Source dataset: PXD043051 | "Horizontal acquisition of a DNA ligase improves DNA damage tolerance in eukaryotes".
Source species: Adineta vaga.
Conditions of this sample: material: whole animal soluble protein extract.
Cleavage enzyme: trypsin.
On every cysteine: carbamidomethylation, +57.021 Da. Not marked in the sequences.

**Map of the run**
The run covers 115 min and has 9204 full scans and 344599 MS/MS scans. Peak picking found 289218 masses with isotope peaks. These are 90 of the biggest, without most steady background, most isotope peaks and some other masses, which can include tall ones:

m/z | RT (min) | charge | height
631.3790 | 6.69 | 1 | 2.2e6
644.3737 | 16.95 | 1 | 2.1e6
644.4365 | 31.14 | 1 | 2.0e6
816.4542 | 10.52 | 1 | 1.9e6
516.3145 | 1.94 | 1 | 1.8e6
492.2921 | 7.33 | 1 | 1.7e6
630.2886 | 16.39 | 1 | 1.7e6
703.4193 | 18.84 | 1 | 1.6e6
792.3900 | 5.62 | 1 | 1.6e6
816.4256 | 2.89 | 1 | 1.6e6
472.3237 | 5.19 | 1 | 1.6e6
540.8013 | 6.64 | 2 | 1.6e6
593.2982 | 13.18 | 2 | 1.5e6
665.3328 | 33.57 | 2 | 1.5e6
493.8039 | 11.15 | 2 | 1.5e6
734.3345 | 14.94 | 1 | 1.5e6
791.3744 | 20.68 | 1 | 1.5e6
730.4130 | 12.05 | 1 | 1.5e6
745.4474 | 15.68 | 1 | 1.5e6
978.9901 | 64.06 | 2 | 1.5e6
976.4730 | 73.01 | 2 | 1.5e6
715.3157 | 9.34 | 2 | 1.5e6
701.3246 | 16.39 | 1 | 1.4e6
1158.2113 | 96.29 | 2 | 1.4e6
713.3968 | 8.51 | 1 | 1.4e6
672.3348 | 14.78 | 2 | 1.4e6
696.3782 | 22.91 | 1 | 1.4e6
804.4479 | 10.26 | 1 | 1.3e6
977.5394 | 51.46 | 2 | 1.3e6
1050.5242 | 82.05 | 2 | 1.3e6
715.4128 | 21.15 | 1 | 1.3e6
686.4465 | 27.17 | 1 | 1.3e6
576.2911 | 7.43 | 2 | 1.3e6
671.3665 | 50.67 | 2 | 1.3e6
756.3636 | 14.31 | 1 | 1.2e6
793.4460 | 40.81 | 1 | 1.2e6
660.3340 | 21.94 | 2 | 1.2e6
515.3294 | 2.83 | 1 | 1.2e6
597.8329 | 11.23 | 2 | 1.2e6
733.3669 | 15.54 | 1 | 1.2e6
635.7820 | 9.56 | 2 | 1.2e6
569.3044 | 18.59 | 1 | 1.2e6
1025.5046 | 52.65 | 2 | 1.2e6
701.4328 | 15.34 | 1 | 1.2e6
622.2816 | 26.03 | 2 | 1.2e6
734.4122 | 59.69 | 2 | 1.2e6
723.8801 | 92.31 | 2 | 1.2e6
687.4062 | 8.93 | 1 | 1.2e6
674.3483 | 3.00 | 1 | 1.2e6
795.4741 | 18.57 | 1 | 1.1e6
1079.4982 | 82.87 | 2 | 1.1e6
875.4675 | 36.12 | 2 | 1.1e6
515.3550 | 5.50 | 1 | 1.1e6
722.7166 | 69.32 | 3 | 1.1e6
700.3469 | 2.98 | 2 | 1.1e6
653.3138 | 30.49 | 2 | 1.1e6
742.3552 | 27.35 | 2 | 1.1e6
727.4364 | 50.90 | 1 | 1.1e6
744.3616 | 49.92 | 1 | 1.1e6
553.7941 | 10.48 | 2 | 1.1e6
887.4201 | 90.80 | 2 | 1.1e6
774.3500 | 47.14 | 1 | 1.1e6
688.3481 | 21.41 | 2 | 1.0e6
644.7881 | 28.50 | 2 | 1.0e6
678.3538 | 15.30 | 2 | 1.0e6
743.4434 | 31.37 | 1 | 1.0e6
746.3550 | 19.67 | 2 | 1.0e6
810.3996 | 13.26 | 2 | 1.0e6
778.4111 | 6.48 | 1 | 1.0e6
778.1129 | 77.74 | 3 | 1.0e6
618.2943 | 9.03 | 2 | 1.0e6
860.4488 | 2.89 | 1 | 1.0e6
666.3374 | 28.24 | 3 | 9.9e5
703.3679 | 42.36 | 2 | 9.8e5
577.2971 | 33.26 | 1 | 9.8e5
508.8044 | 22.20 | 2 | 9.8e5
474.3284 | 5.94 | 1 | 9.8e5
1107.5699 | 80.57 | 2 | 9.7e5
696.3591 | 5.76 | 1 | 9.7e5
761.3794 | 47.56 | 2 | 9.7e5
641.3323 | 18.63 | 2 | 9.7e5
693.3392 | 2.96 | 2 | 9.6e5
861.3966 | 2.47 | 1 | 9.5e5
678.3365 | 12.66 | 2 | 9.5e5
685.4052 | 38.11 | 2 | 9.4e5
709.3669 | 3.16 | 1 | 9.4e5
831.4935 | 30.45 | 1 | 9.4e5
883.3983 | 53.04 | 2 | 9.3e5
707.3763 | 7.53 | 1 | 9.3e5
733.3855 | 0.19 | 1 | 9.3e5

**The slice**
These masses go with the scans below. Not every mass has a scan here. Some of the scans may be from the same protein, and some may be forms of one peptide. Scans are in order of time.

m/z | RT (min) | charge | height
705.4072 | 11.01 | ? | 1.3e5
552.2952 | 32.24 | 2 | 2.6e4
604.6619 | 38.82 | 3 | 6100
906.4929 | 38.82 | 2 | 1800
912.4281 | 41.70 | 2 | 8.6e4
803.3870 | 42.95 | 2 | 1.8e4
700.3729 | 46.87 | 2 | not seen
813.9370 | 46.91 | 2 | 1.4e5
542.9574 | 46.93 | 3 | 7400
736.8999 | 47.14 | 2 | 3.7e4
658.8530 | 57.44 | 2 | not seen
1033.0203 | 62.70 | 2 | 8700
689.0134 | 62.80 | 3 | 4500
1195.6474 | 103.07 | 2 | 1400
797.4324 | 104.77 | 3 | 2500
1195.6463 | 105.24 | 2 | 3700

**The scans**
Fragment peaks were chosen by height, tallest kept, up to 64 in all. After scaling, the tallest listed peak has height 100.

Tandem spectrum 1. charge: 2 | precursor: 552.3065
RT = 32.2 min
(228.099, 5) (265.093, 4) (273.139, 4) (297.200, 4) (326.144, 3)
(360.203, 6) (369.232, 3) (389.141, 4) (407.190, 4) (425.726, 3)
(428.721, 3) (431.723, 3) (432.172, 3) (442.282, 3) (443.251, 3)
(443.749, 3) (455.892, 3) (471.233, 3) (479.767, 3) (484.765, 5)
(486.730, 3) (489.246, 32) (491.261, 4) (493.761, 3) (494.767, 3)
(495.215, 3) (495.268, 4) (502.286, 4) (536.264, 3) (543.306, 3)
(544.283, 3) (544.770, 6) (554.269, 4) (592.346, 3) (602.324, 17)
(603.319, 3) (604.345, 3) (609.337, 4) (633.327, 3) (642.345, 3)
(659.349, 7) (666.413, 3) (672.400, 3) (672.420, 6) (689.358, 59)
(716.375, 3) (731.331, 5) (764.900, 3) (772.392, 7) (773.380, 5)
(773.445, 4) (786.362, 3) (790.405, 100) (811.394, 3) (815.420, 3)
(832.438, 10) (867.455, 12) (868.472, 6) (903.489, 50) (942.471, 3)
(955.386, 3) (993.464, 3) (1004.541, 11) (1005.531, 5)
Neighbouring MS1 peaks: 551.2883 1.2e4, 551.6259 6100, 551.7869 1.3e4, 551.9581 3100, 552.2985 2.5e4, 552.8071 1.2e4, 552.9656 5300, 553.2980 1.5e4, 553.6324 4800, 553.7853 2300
Peak identities: y3 +ANR = 360.203 | y4 +E = 489.246 | y5 +I = 602.324 | y6 +S = 689.358 | y7 +T = 790.405 | y8 +I = 903.489 | y9 +T = 1004.541 | b5 = 502.286 | y4-H2O = 471.233 | y7-H2O = 772.392 | y7-NH3 = 773.380 | y8-H2O++ = 443.251 | y9-H2O++ = 493.761 | parent-H2O++ = 543.306
Sequence: VTITSIEANR
Conf.: 0.99

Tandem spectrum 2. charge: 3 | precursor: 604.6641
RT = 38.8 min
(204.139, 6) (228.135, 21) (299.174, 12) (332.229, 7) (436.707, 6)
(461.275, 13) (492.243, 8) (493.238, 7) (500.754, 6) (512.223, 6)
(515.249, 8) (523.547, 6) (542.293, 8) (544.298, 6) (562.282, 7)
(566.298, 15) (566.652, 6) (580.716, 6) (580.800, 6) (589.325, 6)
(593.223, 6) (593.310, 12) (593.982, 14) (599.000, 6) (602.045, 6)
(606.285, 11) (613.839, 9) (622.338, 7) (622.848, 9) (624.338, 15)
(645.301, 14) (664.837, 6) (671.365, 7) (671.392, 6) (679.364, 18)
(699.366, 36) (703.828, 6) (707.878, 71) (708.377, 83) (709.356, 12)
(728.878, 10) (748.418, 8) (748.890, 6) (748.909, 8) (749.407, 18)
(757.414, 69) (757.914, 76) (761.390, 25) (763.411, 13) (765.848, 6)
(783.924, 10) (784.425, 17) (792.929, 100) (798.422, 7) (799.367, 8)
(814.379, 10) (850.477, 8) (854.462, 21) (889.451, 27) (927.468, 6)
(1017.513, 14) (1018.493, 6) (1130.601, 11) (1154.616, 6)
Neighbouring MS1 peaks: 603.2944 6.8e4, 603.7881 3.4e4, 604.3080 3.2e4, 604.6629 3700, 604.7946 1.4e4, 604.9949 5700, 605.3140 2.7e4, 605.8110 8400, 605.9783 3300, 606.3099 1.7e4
Peak identities: y3 +KGK = 332.229 | y4 +E = 461.275 | y5 +Y = 624.338 | y6 +H = 761.390 | y7 +Q = 889.451 | y8 +Q = 1017.513 | y9 +L = 1130.601 | y10++ +L = 622.338 | y11++ +N = 679.364 | y12++ +G = 707.878 | y13++ +V = 757.414 | y14++ +A = 792.929 | y15+++ +L = 566.652 | b2 +NL = 228.135 | b3 +A = 299.174 | y8-NH3++ = 500.754 | y10-NH3++ = 613.839 | y12-NH3++ = 699.366 | y13-H2O++ = 748.418 | y13-NH3++ = 748.890 | y14-H2O++ = 783.924 | y14-NH3++ = 784.425 | parent-NH3+++ = 599.000 | y12++ M+1 = 708.377 | y13++ M+1 = 757.914
Sequence: NLAVGNLLQQHYEKGK
Conf.: 0.99

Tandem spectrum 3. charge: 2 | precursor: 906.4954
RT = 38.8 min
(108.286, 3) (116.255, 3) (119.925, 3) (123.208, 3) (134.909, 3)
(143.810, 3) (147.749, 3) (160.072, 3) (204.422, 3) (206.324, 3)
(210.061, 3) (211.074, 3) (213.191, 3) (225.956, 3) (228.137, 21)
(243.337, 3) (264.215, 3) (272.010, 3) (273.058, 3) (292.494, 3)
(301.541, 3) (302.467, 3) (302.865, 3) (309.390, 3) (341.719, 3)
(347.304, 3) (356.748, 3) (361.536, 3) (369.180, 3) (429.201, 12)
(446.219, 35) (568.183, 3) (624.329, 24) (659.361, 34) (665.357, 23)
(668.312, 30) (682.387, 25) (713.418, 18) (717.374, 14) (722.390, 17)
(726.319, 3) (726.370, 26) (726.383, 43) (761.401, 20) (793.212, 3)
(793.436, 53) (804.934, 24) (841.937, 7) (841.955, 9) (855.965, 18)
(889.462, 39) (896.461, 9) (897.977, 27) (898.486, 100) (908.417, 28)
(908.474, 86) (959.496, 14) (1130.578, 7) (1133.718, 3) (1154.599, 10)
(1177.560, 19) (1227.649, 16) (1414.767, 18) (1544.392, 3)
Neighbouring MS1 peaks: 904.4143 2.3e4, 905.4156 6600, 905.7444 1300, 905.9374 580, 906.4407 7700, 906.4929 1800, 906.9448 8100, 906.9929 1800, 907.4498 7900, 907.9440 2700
Same neutral mass as scan 2, in a different charge state and at about the same time. Recurring here: that scan's b2, y5, y6, y7 and y9.
Peak identities: y5 = 624.329 | y6 +H = 761.401 | y7 +Q = 889.462 | y9 +LQ = 1130.578 | y12 +GNL = 1414.767 | b2 +NL = 228.137 | b7 = 682.387 | b14++ = 804.934 | b7-NH3 = 665.357 | parent-NH3++ = 897.977
Sequence: NLAVGNLLQQHYEKGK
Conf.: 0.90

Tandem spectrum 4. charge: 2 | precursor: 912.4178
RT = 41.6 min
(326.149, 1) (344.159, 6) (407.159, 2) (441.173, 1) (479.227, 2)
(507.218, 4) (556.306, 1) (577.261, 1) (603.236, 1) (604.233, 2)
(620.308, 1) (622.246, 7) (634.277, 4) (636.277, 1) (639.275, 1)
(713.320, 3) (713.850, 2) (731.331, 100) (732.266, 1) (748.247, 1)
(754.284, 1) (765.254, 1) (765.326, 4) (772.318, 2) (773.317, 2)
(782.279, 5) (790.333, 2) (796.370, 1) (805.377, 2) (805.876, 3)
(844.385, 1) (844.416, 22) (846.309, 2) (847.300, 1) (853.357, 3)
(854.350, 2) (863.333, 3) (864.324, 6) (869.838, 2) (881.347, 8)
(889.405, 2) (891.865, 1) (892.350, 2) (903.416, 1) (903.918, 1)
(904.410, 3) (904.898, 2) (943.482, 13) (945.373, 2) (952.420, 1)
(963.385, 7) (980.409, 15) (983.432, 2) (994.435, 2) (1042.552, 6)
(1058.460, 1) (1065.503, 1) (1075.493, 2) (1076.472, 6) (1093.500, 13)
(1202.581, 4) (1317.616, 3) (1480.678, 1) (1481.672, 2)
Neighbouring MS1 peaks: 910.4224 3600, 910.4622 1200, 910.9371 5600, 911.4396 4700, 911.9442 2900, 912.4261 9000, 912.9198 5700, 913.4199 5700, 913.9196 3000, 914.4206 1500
Peak identities: y6 = 577.261 | y7 +G = 634.277 | y8 +P = 731.331 | y9 +I = 844.416 | y10 +V = 943.482 | y11 +V = 1042.552 | y12 +C = 1202.581 | y13 +D = 1317.616 | y14 +Y = 1480.678 | b3 +NTQ = 344.159 | b4 +Y = 507.218 | b5 +D = 622.246 | b6 +C = 782.279 | b7 +V = 881.347 | b8 +V = 980.409 | b9 +I = 1093.500 | y8-H2O = 713.320 | b3-H2O = 326.149 | b5-H2O = 604.233 | b6-NH3 = 765.254 | b7-H2O = 863.333 | b7-NH3 = 864.324 | b8-NH3 = 963.385 | b9-H2O = 1075.493 | b9-NH3 = 1076.472 | a4 = 479.227 | a6 = 754.284 | a8 = 952.420 | a9 = 1065.503 | parent-H2O++ = 903.416 | QYD internal = 407.159 | PGGND internal = 441.173 | parent-H2O++ M+1 = 903.918 | y14 M+1 = 1481.672
Sequence: NTQYDCVVIPGGNDGSK
Conf.: 0.70
Alternative assignments: TNQYDCVVIPGGNDGSK 0.20

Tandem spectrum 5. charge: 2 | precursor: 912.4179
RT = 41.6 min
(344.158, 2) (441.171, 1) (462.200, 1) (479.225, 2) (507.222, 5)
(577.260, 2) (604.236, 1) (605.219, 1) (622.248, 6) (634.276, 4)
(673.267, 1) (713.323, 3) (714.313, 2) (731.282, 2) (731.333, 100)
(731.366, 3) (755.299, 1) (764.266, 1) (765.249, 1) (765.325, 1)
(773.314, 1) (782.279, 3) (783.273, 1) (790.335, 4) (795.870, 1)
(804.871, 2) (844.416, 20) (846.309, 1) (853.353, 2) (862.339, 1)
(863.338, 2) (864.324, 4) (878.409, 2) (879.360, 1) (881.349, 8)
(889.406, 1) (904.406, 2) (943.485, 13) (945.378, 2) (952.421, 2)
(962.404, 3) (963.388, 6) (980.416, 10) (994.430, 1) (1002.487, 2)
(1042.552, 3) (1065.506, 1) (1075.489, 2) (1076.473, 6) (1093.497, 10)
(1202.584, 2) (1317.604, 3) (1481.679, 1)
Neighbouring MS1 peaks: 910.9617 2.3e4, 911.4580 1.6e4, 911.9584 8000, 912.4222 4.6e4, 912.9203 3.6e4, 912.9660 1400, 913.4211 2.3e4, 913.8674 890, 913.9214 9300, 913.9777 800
Peak identities: y6 = 577.260 | y7 +G = 634.276 | y8 +P = 731.333 | y9 +I = 844.416 | y10 +V = 943.485 | y11 +V = 1042.552 | y12 +C = 1202.584 | y13 +D = 1317.604 | y15++ +QY = 804.871 | b3 +NTQ = 344.158 | b4 +Y = 507.222 | b5 +D = 622.248 | b6 +C = 782.279 | b7 +V = 881.349 | b8 +V = 980.416 | b9 +I = 1093.497 | y8-H2O = 713.323 | y8-NH3 = 714.313 | y15-H2O++ = 795.870 | b5-H2O = 604.236 | b5-NH3 = 605.219 | b6-H2O = 764.266 | b6-NH3 = 765.249 | b7-H2O = 863.338 | b7-NH3 = 864.324 | b8-H2O = 962.404 | b8-NH3 = 963.388 | b9-H2O = 1075.489 | b9-NH3 = 1076.473 | a4 = 479.225 | a7 = 853.353 | a8 = 952.421 | a9 = 1065.506 | PGGND internal = 441.171
Sequence: NTQYDCVVIPGGNDGSK
Conf.: 0.50
Alternative assignments: TNQYDCVVIPGGNDGSK 0.35

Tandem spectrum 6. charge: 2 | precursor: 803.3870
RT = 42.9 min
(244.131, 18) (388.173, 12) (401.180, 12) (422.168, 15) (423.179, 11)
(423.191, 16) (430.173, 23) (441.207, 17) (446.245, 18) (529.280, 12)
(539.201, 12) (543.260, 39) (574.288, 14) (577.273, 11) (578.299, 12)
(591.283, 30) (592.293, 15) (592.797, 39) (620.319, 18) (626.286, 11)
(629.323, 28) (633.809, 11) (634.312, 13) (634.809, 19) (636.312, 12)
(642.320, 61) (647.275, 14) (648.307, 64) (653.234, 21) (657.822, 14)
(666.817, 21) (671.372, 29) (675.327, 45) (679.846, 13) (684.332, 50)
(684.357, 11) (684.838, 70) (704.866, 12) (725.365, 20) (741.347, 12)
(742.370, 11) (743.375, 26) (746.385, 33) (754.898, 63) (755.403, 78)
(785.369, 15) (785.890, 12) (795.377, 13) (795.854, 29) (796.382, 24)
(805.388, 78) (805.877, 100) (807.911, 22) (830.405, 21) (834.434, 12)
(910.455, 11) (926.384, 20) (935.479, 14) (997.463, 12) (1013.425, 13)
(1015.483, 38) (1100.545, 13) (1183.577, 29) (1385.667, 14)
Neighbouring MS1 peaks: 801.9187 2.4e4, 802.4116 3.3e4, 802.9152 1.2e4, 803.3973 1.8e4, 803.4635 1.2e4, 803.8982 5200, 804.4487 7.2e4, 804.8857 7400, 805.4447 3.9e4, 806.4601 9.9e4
Peak identities: y4 = 423.191 | y6 +PA = 591.283 | y7 +G = 648.307 | b3 +EYH = 430.173 | b4 +I = 543.260 | b5 +V = 642.320 | b6 +T = 743.375 | b7 +S = 830.405 | b9 +QG = 1015.483 | b11 +PA = 1183.577 | b11++ = 592.293 | b13 +TT = 1385.667 | b6-H2O = 725.365 | b12-H2O++ = 633.809 | b13-H2O++ = 684.332 | b12-H2O++ M+1 = 634.312 | b12-H2O++ M+2 = 634.809 | b13-H2O++ M+1 = 684.838
Sequence: EYHIVTSQGPATTMA
Conf.: 0.99

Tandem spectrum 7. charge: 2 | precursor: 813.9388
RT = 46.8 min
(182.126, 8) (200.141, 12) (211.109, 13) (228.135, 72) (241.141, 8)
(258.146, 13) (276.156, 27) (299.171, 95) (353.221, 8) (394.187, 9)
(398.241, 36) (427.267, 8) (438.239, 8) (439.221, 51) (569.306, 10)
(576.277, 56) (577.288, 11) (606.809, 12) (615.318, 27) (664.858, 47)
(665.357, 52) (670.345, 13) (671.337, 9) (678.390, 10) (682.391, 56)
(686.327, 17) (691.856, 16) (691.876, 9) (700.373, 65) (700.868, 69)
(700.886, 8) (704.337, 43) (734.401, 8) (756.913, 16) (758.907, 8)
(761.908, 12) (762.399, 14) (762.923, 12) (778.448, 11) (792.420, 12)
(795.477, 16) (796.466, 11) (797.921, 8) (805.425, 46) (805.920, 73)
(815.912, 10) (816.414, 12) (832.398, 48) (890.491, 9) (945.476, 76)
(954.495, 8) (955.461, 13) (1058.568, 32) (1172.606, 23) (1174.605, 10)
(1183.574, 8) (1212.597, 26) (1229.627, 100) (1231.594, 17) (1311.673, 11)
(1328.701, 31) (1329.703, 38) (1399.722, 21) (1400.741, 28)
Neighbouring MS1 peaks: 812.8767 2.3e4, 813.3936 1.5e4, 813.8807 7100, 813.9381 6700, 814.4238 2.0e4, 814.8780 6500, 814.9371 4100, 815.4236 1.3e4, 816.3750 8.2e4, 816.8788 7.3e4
Relative to scan 2, this peptide measures about 185.11 Da lighter. Recurring here: scan 2's b2 and b3. Moved by the same mass: scan 2's y5 to 439.221 (y3 here), y6 to 576.277 (y4 here), y7 to 704.337 (y5 here), y8 to 832.398 (y6 here), y9 to 945.476 (y7 here).
Peak identities: y2 +EK = 276.156 | y3 +Y = 439.221 | y4 +H = 576.277 | y5 +Q = 704.337 | y6 +Q = 832.398 | y7 +L = 945.476 | y8 +L = 1058.568 | y9 +N = 1172.606 | y10 +G = 1229.627 | y10++ = 615.318 | y11 +V = 1328.701 | y11++ = 664.858 | y12 +A = 1399.722 | y12++ = 700.373 | y13++ +L = 756.913 | b2 +NL = 228.135 | b3 +A = 299.171 | b4 +V = 398.241 | b6 +GN = 569.306 | b7 +L = 682.391 | b8 +L = 795.477 | y2-H2O = 258.146 | y5-H2O = 686.327 | y10-NH3 = 1212.597 | y10-NH3++ = 606.809 | y11-NH3 = 1311.673 | y12-NH3++ = 691.856 | b2-NH3 = 211.109 | b5-NH3 = 438.239 | b7-NH3 = 665.357 | b8-NH3 = 778.448 | a2 = 200.141 | parent-NH3++ = 805.425 | QQH internal = 394.187 | parent-NH3++ M+1 = 805.920 | y11 M+1 = 1329.703
Sequence: NLAVGNLLQQHYEK
Conf.: 0.99

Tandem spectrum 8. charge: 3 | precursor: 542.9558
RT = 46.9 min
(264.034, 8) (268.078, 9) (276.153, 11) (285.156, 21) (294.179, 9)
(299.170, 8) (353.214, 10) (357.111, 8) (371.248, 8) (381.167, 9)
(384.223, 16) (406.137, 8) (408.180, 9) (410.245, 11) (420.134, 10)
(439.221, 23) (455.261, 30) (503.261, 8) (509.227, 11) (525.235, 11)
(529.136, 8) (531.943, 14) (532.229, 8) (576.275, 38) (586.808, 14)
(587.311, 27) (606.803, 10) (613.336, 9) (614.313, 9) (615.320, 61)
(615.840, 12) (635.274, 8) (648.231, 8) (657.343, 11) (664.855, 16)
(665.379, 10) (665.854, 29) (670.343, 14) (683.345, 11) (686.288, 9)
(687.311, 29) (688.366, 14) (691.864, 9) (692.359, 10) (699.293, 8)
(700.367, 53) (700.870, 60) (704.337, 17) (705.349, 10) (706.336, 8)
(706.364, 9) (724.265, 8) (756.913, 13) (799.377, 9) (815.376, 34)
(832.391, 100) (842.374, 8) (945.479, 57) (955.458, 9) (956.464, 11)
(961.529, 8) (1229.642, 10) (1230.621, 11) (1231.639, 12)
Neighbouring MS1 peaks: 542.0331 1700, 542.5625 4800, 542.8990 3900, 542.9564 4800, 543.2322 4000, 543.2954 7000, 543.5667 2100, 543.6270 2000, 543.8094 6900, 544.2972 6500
The same neutral mass as scan 7, in a different charge state and at about the same time. Shared peaks include that scan's y5, y6, y7, y10, y10++, y11++, y12++ and y13++.
Peak identities: y2 +EK = 276.153 | y3 +Y = 439.221 | y4 +H = 576.275 | y5 +Q = 704.337 | y6 +Q = 832.391 | y7 +L = 945.479 | y9++ +NL = 586.808 | y10 +G = 1229.642 | y10++ = 615.320 | y11++ +V = 664.855 | y12++ +A = 700.367 | y13++ +L = 756.913 | b3 +NLA = 299.170 | b5 +VG = 455.261 | y5-NH3 = 687.311 | y6-NH3 = 815.376 | y6-NH3++ = 408.180 | y10-NH3++ = 606.803 | y12-NH3++ = 691.864 | GNL internal = 285.156 | VGNL internal = 384.223 | y12++ M+1 = 700.870
Sequence: NLAVGNLLQQHYEK
Conf.: 0.99

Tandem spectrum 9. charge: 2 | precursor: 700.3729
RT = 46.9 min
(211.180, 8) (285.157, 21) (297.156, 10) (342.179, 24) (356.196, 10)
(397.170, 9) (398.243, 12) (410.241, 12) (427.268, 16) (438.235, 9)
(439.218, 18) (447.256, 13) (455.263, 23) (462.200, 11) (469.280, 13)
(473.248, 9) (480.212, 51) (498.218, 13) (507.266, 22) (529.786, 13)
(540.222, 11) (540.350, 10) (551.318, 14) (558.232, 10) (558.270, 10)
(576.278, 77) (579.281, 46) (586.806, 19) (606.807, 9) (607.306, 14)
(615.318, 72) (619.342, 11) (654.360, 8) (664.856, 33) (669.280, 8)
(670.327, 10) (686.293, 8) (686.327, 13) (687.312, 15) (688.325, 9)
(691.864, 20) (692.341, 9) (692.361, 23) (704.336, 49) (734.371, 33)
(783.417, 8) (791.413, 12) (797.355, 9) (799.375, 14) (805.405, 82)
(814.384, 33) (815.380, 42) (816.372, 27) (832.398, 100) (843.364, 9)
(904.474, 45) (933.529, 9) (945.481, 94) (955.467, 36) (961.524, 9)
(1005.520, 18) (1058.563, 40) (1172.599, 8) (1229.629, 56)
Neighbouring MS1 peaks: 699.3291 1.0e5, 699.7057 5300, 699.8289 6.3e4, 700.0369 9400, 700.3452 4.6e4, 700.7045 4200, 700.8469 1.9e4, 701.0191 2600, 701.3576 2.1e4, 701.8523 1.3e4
Relative to scan 8, the neutral mass is about 227.11 Da lighter. Recurring here: that scan's y4, y5, y6, y7, y9++, y10, y10++ and y11++.
Peak identities: y3 +YEK = 439.218 | y4 +H = 576.278 | y5 +Q = 704.336 | y6 +Q = 832.398 | y7 +L = 945.481 | y7++ = 473.248 | y8 +L = 1058.563 | y8++ = 529.786 | y9 +N = 1172.599 | y9++ = 586.806 | y10 +G = 1229.629 | y10++ = 615.318 | y11++ +V = 664.856 | b4 = 342.179 | b5 +L = 455.263 | b9 = 961.524 | y4-H2O = 558.270 | y5-H2O = 686.327 | y5-NH3 = 687.312 | y6-H2O = 814.384 | y6-NH3 = 815.380 | y10-NH3++ = 606.807 | b5-NH3 = 438.235 | b6-NH3 = 551.318 | a5 = 427.268 | a9 = 933.529 | parent-NH3++ = 691.864 | GNL internal = 285.157 | GNLL internal = 398.243 | NLLQ internal = 469.280 | LQQH internal = 507.266 | QHYE internal = 558.232 | parent-NH3++ M+1 = 692.361
Sequence: AVGNLLQQHYEK
Conf.: 0.99

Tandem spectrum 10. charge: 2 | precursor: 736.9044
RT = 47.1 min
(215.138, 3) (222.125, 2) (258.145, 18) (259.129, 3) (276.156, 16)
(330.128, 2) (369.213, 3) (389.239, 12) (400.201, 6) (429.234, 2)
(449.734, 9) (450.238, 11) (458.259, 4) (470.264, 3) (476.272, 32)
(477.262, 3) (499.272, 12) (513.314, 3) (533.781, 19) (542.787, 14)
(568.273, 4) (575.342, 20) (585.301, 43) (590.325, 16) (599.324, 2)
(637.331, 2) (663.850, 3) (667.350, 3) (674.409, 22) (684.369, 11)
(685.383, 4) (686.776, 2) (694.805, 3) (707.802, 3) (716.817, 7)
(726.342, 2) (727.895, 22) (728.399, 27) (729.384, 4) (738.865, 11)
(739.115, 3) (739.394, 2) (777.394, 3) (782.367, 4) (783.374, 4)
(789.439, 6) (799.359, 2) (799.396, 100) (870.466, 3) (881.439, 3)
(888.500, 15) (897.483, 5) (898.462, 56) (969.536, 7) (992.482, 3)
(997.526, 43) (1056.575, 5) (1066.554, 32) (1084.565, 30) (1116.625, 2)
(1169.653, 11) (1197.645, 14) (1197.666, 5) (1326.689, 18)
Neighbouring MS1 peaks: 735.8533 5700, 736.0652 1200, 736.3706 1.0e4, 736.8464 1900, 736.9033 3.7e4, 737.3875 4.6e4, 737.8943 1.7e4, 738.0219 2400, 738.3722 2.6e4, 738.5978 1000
Peak identities: y2 +EK = 276.156 | y3 +I = 389.239 | y4 +S = 476.272 | y5 +V = 575.342 | y6 +V = 674.409 | y7 +D = 789.439 | y8 +V = 888.500 | y10 +ID = 1116.625 | b5 = 585.301 | b6 +V = 684.369 | b7 +D = 799.396 | b7++ = 400.201 | b8 +V = 898.462 | b8++ = 449.734 | b9 +V = 997.526 | b9++ = 499.272 | b10 +S = 1084.565 | b10++ = 542.787 | b11 +I = 1197.645 | b11++ = 599.324 | b12 +E = 1326.689 | b12++ = 663.850 | y2-H2O = 258.145 | y2-NH3 = 259.129 | y4-H2O = 458.259 | b5-NH3 = 568.273 | b6-NH3 = 667.350 | b7-NH3 = 782.367 | b8-NH3 = 881.439 | b10-H2O = 1066.554 | b10-H2O++ = 533.781 | b11-H2O++ = 590.325 | a8 = 870.466 | a9 = 969.536 | a10 = 1056.575 | a11 = 1169.653 | parent-H2O++ = 727.895 | parent-NH3++ = 728.399 | DVD internal = 330.128 | VSIE internal = 429.234
Sequence: RAEIDVDVVSIEK
Conf.: 0.99

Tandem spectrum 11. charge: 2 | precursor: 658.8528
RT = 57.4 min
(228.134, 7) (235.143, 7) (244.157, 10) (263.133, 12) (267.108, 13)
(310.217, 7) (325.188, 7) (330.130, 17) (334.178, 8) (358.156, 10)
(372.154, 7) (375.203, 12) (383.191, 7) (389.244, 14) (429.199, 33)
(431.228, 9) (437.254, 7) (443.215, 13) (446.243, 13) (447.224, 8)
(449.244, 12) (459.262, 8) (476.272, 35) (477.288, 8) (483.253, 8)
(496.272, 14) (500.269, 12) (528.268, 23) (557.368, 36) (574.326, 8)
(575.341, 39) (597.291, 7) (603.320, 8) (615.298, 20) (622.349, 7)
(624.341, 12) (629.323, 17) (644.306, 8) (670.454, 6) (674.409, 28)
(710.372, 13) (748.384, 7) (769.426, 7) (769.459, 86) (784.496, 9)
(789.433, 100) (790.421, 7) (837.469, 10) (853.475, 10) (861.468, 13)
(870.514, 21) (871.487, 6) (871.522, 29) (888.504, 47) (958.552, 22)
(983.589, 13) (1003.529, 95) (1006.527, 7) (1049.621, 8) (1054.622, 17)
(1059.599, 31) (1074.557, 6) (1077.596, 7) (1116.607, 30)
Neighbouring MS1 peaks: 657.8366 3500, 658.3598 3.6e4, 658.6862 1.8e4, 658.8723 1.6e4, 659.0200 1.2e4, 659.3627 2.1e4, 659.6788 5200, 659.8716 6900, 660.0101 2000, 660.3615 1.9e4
Compared with scan 10, the neutral mass is about 156.10 Da lighter. Recurring here: scan 10's y3, y4, y5, y6, y7, y8 and y10. Shifted by that mass: scan 10's b5 to 429.199 (b4 here), b6 to 528.268 (b5 here).
Peak identities: y3 +IEK = 389.244 | y4 +S = 476.272 | y5 +V = 575.341 | y6 +V = 674.409 | y7 +D = 789.433 | y8 +V = 888.504 | y9 +D = 1003.529 | y10 +I = 1116.607 | b4 = 429.199 | b5 +V = 528.268 | y8-NH3 = 871.487 | a5 = 500.269 | DVD internal = 330.130 | IDVD internal = 443.215
Sequence: AEIDVDVVSIEK
Conf.: 0.99

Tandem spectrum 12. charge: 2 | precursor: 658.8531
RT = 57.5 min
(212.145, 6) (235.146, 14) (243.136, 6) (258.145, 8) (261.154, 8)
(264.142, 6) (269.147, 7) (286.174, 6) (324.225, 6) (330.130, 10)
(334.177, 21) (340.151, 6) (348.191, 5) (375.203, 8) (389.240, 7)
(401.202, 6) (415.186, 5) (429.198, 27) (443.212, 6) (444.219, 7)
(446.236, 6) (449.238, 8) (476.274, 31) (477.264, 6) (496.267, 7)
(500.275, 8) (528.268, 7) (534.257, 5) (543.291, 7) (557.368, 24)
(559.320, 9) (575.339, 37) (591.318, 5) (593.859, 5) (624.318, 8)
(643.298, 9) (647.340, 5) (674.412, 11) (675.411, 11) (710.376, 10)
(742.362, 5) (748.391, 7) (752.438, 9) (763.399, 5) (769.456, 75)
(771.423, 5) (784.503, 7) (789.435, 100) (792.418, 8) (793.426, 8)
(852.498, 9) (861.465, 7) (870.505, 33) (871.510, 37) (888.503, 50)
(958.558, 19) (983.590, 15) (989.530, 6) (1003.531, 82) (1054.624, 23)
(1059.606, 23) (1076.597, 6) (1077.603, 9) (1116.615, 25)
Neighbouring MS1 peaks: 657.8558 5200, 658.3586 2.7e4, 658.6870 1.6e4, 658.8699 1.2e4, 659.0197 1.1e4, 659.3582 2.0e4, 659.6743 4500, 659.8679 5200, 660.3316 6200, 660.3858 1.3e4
The same precursor as scan 11 and at about the same time. Shared peaks include that scan's y3, y4, y5, y6, y7, y8, y9 and y10.
Peak identities: y3 +IEK = 389.240 | y4 +S = 476.274 | y5 +V = 575.339 | y6 +V = 674.412 | y7 +D = 789.435 | y8 +V = 888.503 | y9 +D = 1003.531 | y10 +I = 1116.615 | b4 = 429.198 | b5 +V = 528.268 | b6 +D = 643.298 | b7 +V = 742.362 | y2-H2O = 258.145 | y7-H2O = 771.423 | a3 = 286.174 | a4 = 401.202 | a5 = 500.275 | EI internal = 243.136 | DVD internal = 330.130 | IDVD internal = 443.212
Sequence: AEIDVDVVSIEK
Conf.: 0.99

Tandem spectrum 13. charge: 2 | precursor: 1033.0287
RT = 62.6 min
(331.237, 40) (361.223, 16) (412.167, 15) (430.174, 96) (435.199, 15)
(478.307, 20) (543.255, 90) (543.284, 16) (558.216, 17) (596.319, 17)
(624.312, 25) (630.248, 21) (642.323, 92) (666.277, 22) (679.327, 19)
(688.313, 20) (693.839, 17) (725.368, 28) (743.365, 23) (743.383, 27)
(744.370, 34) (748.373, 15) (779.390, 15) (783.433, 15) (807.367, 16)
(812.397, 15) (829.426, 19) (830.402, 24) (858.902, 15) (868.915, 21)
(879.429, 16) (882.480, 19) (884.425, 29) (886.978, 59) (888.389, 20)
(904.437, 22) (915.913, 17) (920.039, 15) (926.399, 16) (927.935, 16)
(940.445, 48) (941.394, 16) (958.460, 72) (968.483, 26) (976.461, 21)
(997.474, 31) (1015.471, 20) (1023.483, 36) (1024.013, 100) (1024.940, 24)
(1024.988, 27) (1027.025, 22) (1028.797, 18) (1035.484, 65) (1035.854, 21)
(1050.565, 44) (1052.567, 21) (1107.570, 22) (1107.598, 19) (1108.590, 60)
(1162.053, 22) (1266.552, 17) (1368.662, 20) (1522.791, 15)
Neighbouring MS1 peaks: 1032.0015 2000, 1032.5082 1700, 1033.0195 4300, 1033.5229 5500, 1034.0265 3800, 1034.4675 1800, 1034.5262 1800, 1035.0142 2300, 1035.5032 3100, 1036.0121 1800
Against scan 6, the neutral mass is about 459.28 Da heavier. Shared peaks include that scan's b3, b4, b5, b6, b7 and b9. Moved by the same mass: that scan's y4 to 882.480 (y8 here), y6 to 1050.565 (y10 here), y7 to 1107.598 (y11 here).
Peak identities: y3 +ALK = 331.237 | y4 +F = 478.307 | y8 = 882.480 | y10 +PA = 1050.565 | y11 +G = 1107.598 | y15 = 1522.791 | y17++ +HI = 886.978 | b3 +EYH = 430.174 | b4 +I = 543.255 | b5 +V = 642.323 | b6 +T = 743.365 | b7 +S = 830.402 | b8 +Q = 958.460 | b9 +G = 1015.471 | b3-H2O = 412.167 | b5-H2O = 624.312 | b6-H2O = 725.368 | b7-H2O = 812.397 | b8-H2O = 940.445 | b9-H2O = 997.474 | b13-NH3 = 1368.662 | b16-H2O++ = 858.902 | parent-H2O++ = 1024.013
Sequence: EYHIVTSQGPATTMAFALK
Conf.: 0.99

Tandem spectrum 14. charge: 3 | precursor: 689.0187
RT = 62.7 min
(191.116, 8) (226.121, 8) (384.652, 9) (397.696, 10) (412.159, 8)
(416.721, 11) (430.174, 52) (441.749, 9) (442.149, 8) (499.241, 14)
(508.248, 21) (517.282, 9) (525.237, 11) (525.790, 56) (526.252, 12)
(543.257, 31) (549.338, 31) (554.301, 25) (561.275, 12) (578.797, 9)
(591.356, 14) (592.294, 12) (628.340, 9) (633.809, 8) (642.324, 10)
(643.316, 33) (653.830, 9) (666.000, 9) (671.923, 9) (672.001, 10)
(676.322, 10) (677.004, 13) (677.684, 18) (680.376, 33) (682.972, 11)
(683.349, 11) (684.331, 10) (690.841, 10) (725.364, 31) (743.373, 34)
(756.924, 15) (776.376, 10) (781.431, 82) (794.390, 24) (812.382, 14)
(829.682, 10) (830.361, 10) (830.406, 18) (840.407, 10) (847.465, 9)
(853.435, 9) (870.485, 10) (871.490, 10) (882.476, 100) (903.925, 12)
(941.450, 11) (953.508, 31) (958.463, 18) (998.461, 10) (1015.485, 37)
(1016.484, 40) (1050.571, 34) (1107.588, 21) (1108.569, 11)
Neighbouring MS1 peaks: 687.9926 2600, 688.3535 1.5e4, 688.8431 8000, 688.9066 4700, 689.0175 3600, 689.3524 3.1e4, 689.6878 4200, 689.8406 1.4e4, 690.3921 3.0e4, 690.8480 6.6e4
The same neutral mass as scan 13, in a different charge state and at about the same time. Recurring here: that scan's b5, b6, b7, b8, b9, y8, y10 and y11.
Peak identities: y5 = 549.338 | y6 +M = 680.376 | y7 +T = 781.431 | y8 +T = 882.476 | y8++ = 441.749 | y9 +A = 953.508 | y10 +P = 1050.571 | y10++ = 525.790 | y11 +G = 1107.588 | y11++ = 554.301 | b3 +EYH = 430.174 | b4 +I = 543.257 | b5 +V = 642.324 | b6 +T = 743.373 | b7 +S = 830.406 | b8 +Q = 958.463 | b9 +G = 1015.485 | b9++ = 508.248 | b11++ +PA = 592.294 | b15++ = 794.390 | y10-NH3++ = 517.282 | b3-H2O = 412.159 | b4-H2O = 525.237 | b6-H2O = 725.364 | b7-H2O = 812.382 | b8-NH3 = 941.450 | b9-NH3 = 998.461 | b9-H2O++ = 499.241 | b12-H2O++ = 633.809 | b13-H2O++ = 684.331 | parent-NH3+++ = 683.349 | GPA internal = 226.121 | b9 M+1 = 1016.484
Sequence: EYHIVTSQGPATTMAFALK
Conf.: 0.99

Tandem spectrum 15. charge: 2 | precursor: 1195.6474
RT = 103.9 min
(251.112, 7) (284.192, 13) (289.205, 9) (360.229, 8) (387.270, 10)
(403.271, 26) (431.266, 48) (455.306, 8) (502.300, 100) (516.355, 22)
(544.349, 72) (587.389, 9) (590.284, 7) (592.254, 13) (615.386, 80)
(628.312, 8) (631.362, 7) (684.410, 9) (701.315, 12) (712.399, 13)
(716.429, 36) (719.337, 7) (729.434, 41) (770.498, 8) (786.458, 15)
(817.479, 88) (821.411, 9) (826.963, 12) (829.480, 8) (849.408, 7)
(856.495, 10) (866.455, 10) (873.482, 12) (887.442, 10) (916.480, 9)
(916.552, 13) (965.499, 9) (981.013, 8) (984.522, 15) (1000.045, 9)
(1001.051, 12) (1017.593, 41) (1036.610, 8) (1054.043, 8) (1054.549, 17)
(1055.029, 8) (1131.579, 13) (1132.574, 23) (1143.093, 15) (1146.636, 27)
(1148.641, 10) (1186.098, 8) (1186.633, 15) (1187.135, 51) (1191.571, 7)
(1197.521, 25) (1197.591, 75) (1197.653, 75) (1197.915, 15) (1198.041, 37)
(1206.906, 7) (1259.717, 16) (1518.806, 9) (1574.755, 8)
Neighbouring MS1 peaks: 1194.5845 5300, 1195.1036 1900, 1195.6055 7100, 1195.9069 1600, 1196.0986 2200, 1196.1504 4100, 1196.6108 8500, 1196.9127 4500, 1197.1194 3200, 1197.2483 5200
Peak identities: none made
Sequence: no peptide assigned

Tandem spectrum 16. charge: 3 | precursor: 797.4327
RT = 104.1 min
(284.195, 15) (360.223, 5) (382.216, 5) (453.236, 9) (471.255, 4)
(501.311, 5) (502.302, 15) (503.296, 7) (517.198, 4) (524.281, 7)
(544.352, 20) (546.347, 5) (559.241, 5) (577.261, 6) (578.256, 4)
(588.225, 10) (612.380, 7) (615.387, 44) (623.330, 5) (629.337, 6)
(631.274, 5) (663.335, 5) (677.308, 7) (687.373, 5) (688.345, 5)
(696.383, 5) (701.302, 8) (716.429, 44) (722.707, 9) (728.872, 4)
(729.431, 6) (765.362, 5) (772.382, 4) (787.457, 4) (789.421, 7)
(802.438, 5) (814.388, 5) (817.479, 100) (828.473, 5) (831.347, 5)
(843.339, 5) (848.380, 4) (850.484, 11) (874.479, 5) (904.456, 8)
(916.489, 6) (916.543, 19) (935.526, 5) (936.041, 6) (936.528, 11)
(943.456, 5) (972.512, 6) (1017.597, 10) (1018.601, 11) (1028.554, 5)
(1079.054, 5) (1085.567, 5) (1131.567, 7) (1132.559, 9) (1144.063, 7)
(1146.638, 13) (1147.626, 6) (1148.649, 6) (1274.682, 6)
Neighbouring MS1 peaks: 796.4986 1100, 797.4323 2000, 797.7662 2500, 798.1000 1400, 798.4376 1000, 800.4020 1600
Peak identities: none made
Sequence: none found

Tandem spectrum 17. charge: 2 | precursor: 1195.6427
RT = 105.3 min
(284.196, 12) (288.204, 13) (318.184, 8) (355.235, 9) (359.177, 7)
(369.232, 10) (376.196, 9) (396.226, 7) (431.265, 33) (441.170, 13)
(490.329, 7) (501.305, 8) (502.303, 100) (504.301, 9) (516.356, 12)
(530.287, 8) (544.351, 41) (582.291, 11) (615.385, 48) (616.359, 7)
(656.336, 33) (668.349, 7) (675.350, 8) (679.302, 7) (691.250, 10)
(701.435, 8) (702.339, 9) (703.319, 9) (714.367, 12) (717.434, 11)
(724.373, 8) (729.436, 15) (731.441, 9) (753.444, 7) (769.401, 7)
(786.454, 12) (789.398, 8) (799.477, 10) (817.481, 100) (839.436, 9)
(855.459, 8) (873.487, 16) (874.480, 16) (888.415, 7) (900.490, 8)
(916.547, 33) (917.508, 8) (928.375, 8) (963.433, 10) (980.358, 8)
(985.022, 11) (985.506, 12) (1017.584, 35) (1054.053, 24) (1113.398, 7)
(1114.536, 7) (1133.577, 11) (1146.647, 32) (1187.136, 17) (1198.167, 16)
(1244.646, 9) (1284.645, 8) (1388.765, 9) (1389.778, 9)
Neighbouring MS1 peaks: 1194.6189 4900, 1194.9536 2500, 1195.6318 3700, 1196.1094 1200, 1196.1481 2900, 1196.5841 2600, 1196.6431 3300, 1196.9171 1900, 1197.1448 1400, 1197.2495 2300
Peak identities: none made
Sequence: unidentified

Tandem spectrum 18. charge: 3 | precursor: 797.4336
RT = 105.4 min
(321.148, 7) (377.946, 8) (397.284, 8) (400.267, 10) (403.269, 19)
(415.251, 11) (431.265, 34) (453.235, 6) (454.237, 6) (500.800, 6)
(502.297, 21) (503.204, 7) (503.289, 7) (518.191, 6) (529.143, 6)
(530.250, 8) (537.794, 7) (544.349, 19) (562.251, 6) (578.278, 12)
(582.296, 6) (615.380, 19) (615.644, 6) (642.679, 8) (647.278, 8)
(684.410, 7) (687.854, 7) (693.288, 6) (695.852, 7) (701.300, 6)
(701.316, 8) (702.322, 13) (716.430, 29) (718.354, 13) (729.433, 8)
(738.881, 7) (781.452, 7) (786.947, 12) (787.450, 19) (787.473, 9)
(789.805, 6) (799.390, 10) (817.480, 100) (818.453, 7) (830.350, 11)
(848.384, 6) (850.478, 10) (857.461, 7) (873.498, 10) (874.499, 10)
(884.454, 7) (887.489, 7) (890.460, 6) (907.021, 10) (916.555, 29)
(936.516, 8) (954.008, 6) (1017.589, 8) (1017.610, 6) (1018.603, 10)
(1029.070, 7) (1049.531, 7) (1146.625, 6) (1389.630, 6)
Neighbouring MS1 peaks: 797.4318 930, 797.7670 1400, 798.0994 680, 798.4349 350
Peak identities: none made
Sequence: not identified

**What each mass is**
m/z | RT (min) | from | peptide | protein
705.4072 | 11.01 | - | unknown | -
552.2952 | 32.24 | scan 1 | VTITSIEANR | DJ-1/PfpI domain-containing protein (A0A815FD28)
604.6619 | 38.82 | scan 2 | NLAVGNLLQQHYEKGK | DJ-1/PfpI domain-containing protein (A0A815FD28)
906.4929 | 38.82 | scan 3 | NLAVGNLLQQHYEKGK | DJ-1/PfpI domain-containing protein (A0A815FD28)
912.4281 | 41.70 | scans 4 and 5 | NTQYDCVVIPGGNDGSK (uncertain) | -
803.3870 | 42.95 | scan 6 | EYHIVTSQGPATTMA | DJ-1/PfpI domain-containing protein (A0A815FD28)
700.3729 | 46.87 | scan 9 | AVGNLLQQHYEK | DJ-1/PfpI domain-containing protein (A0A815FD28)
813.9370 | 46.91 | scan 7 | NLAVGNLLQQHYEK | DJ-1/PfpI domain-containing protein (A0A815FD28)
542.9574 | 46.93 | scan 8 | NLAVGNLLQQHYEK | DJ-1/PfpI domain-containing protein (A0A815FD28)
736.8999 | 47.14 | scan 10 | RAEIDVDVVSIEK | DJ-1/PfpI domain-containing protein (A0A815FD28)
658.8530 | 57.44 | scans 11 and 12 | AEIDVDVVSIEK | DJ-1/PfpI domain-containing protein (A0A815FD28)
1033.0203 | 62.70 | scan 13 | EYHIVTSQGPATTMAFALK | DJ-1/PfpI domain-containing protein (A0A815FD28)
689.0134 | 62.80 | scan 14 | EYHIVTSQGPATTMAFALK | DJ-1/PfpI domain-containing protein (A0A815FD28)
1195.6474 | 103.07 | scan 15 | unknown | -
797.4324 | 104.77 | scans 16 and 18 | unknown | -
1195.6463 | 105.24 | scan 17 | unknown | -

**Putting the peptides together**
- Scans 1, 2, 3, 6, 7, 8, 9, 10, 11, 12, 13 and 14: 8 peptides of DJ-1/PfpI domain-containing protein (XAT740_LOCUS30097, A0A815FD28, Adineta ricciae). These scans cover residues 34-43, 87-102, 213-225 and 370-388 of its 408 residues.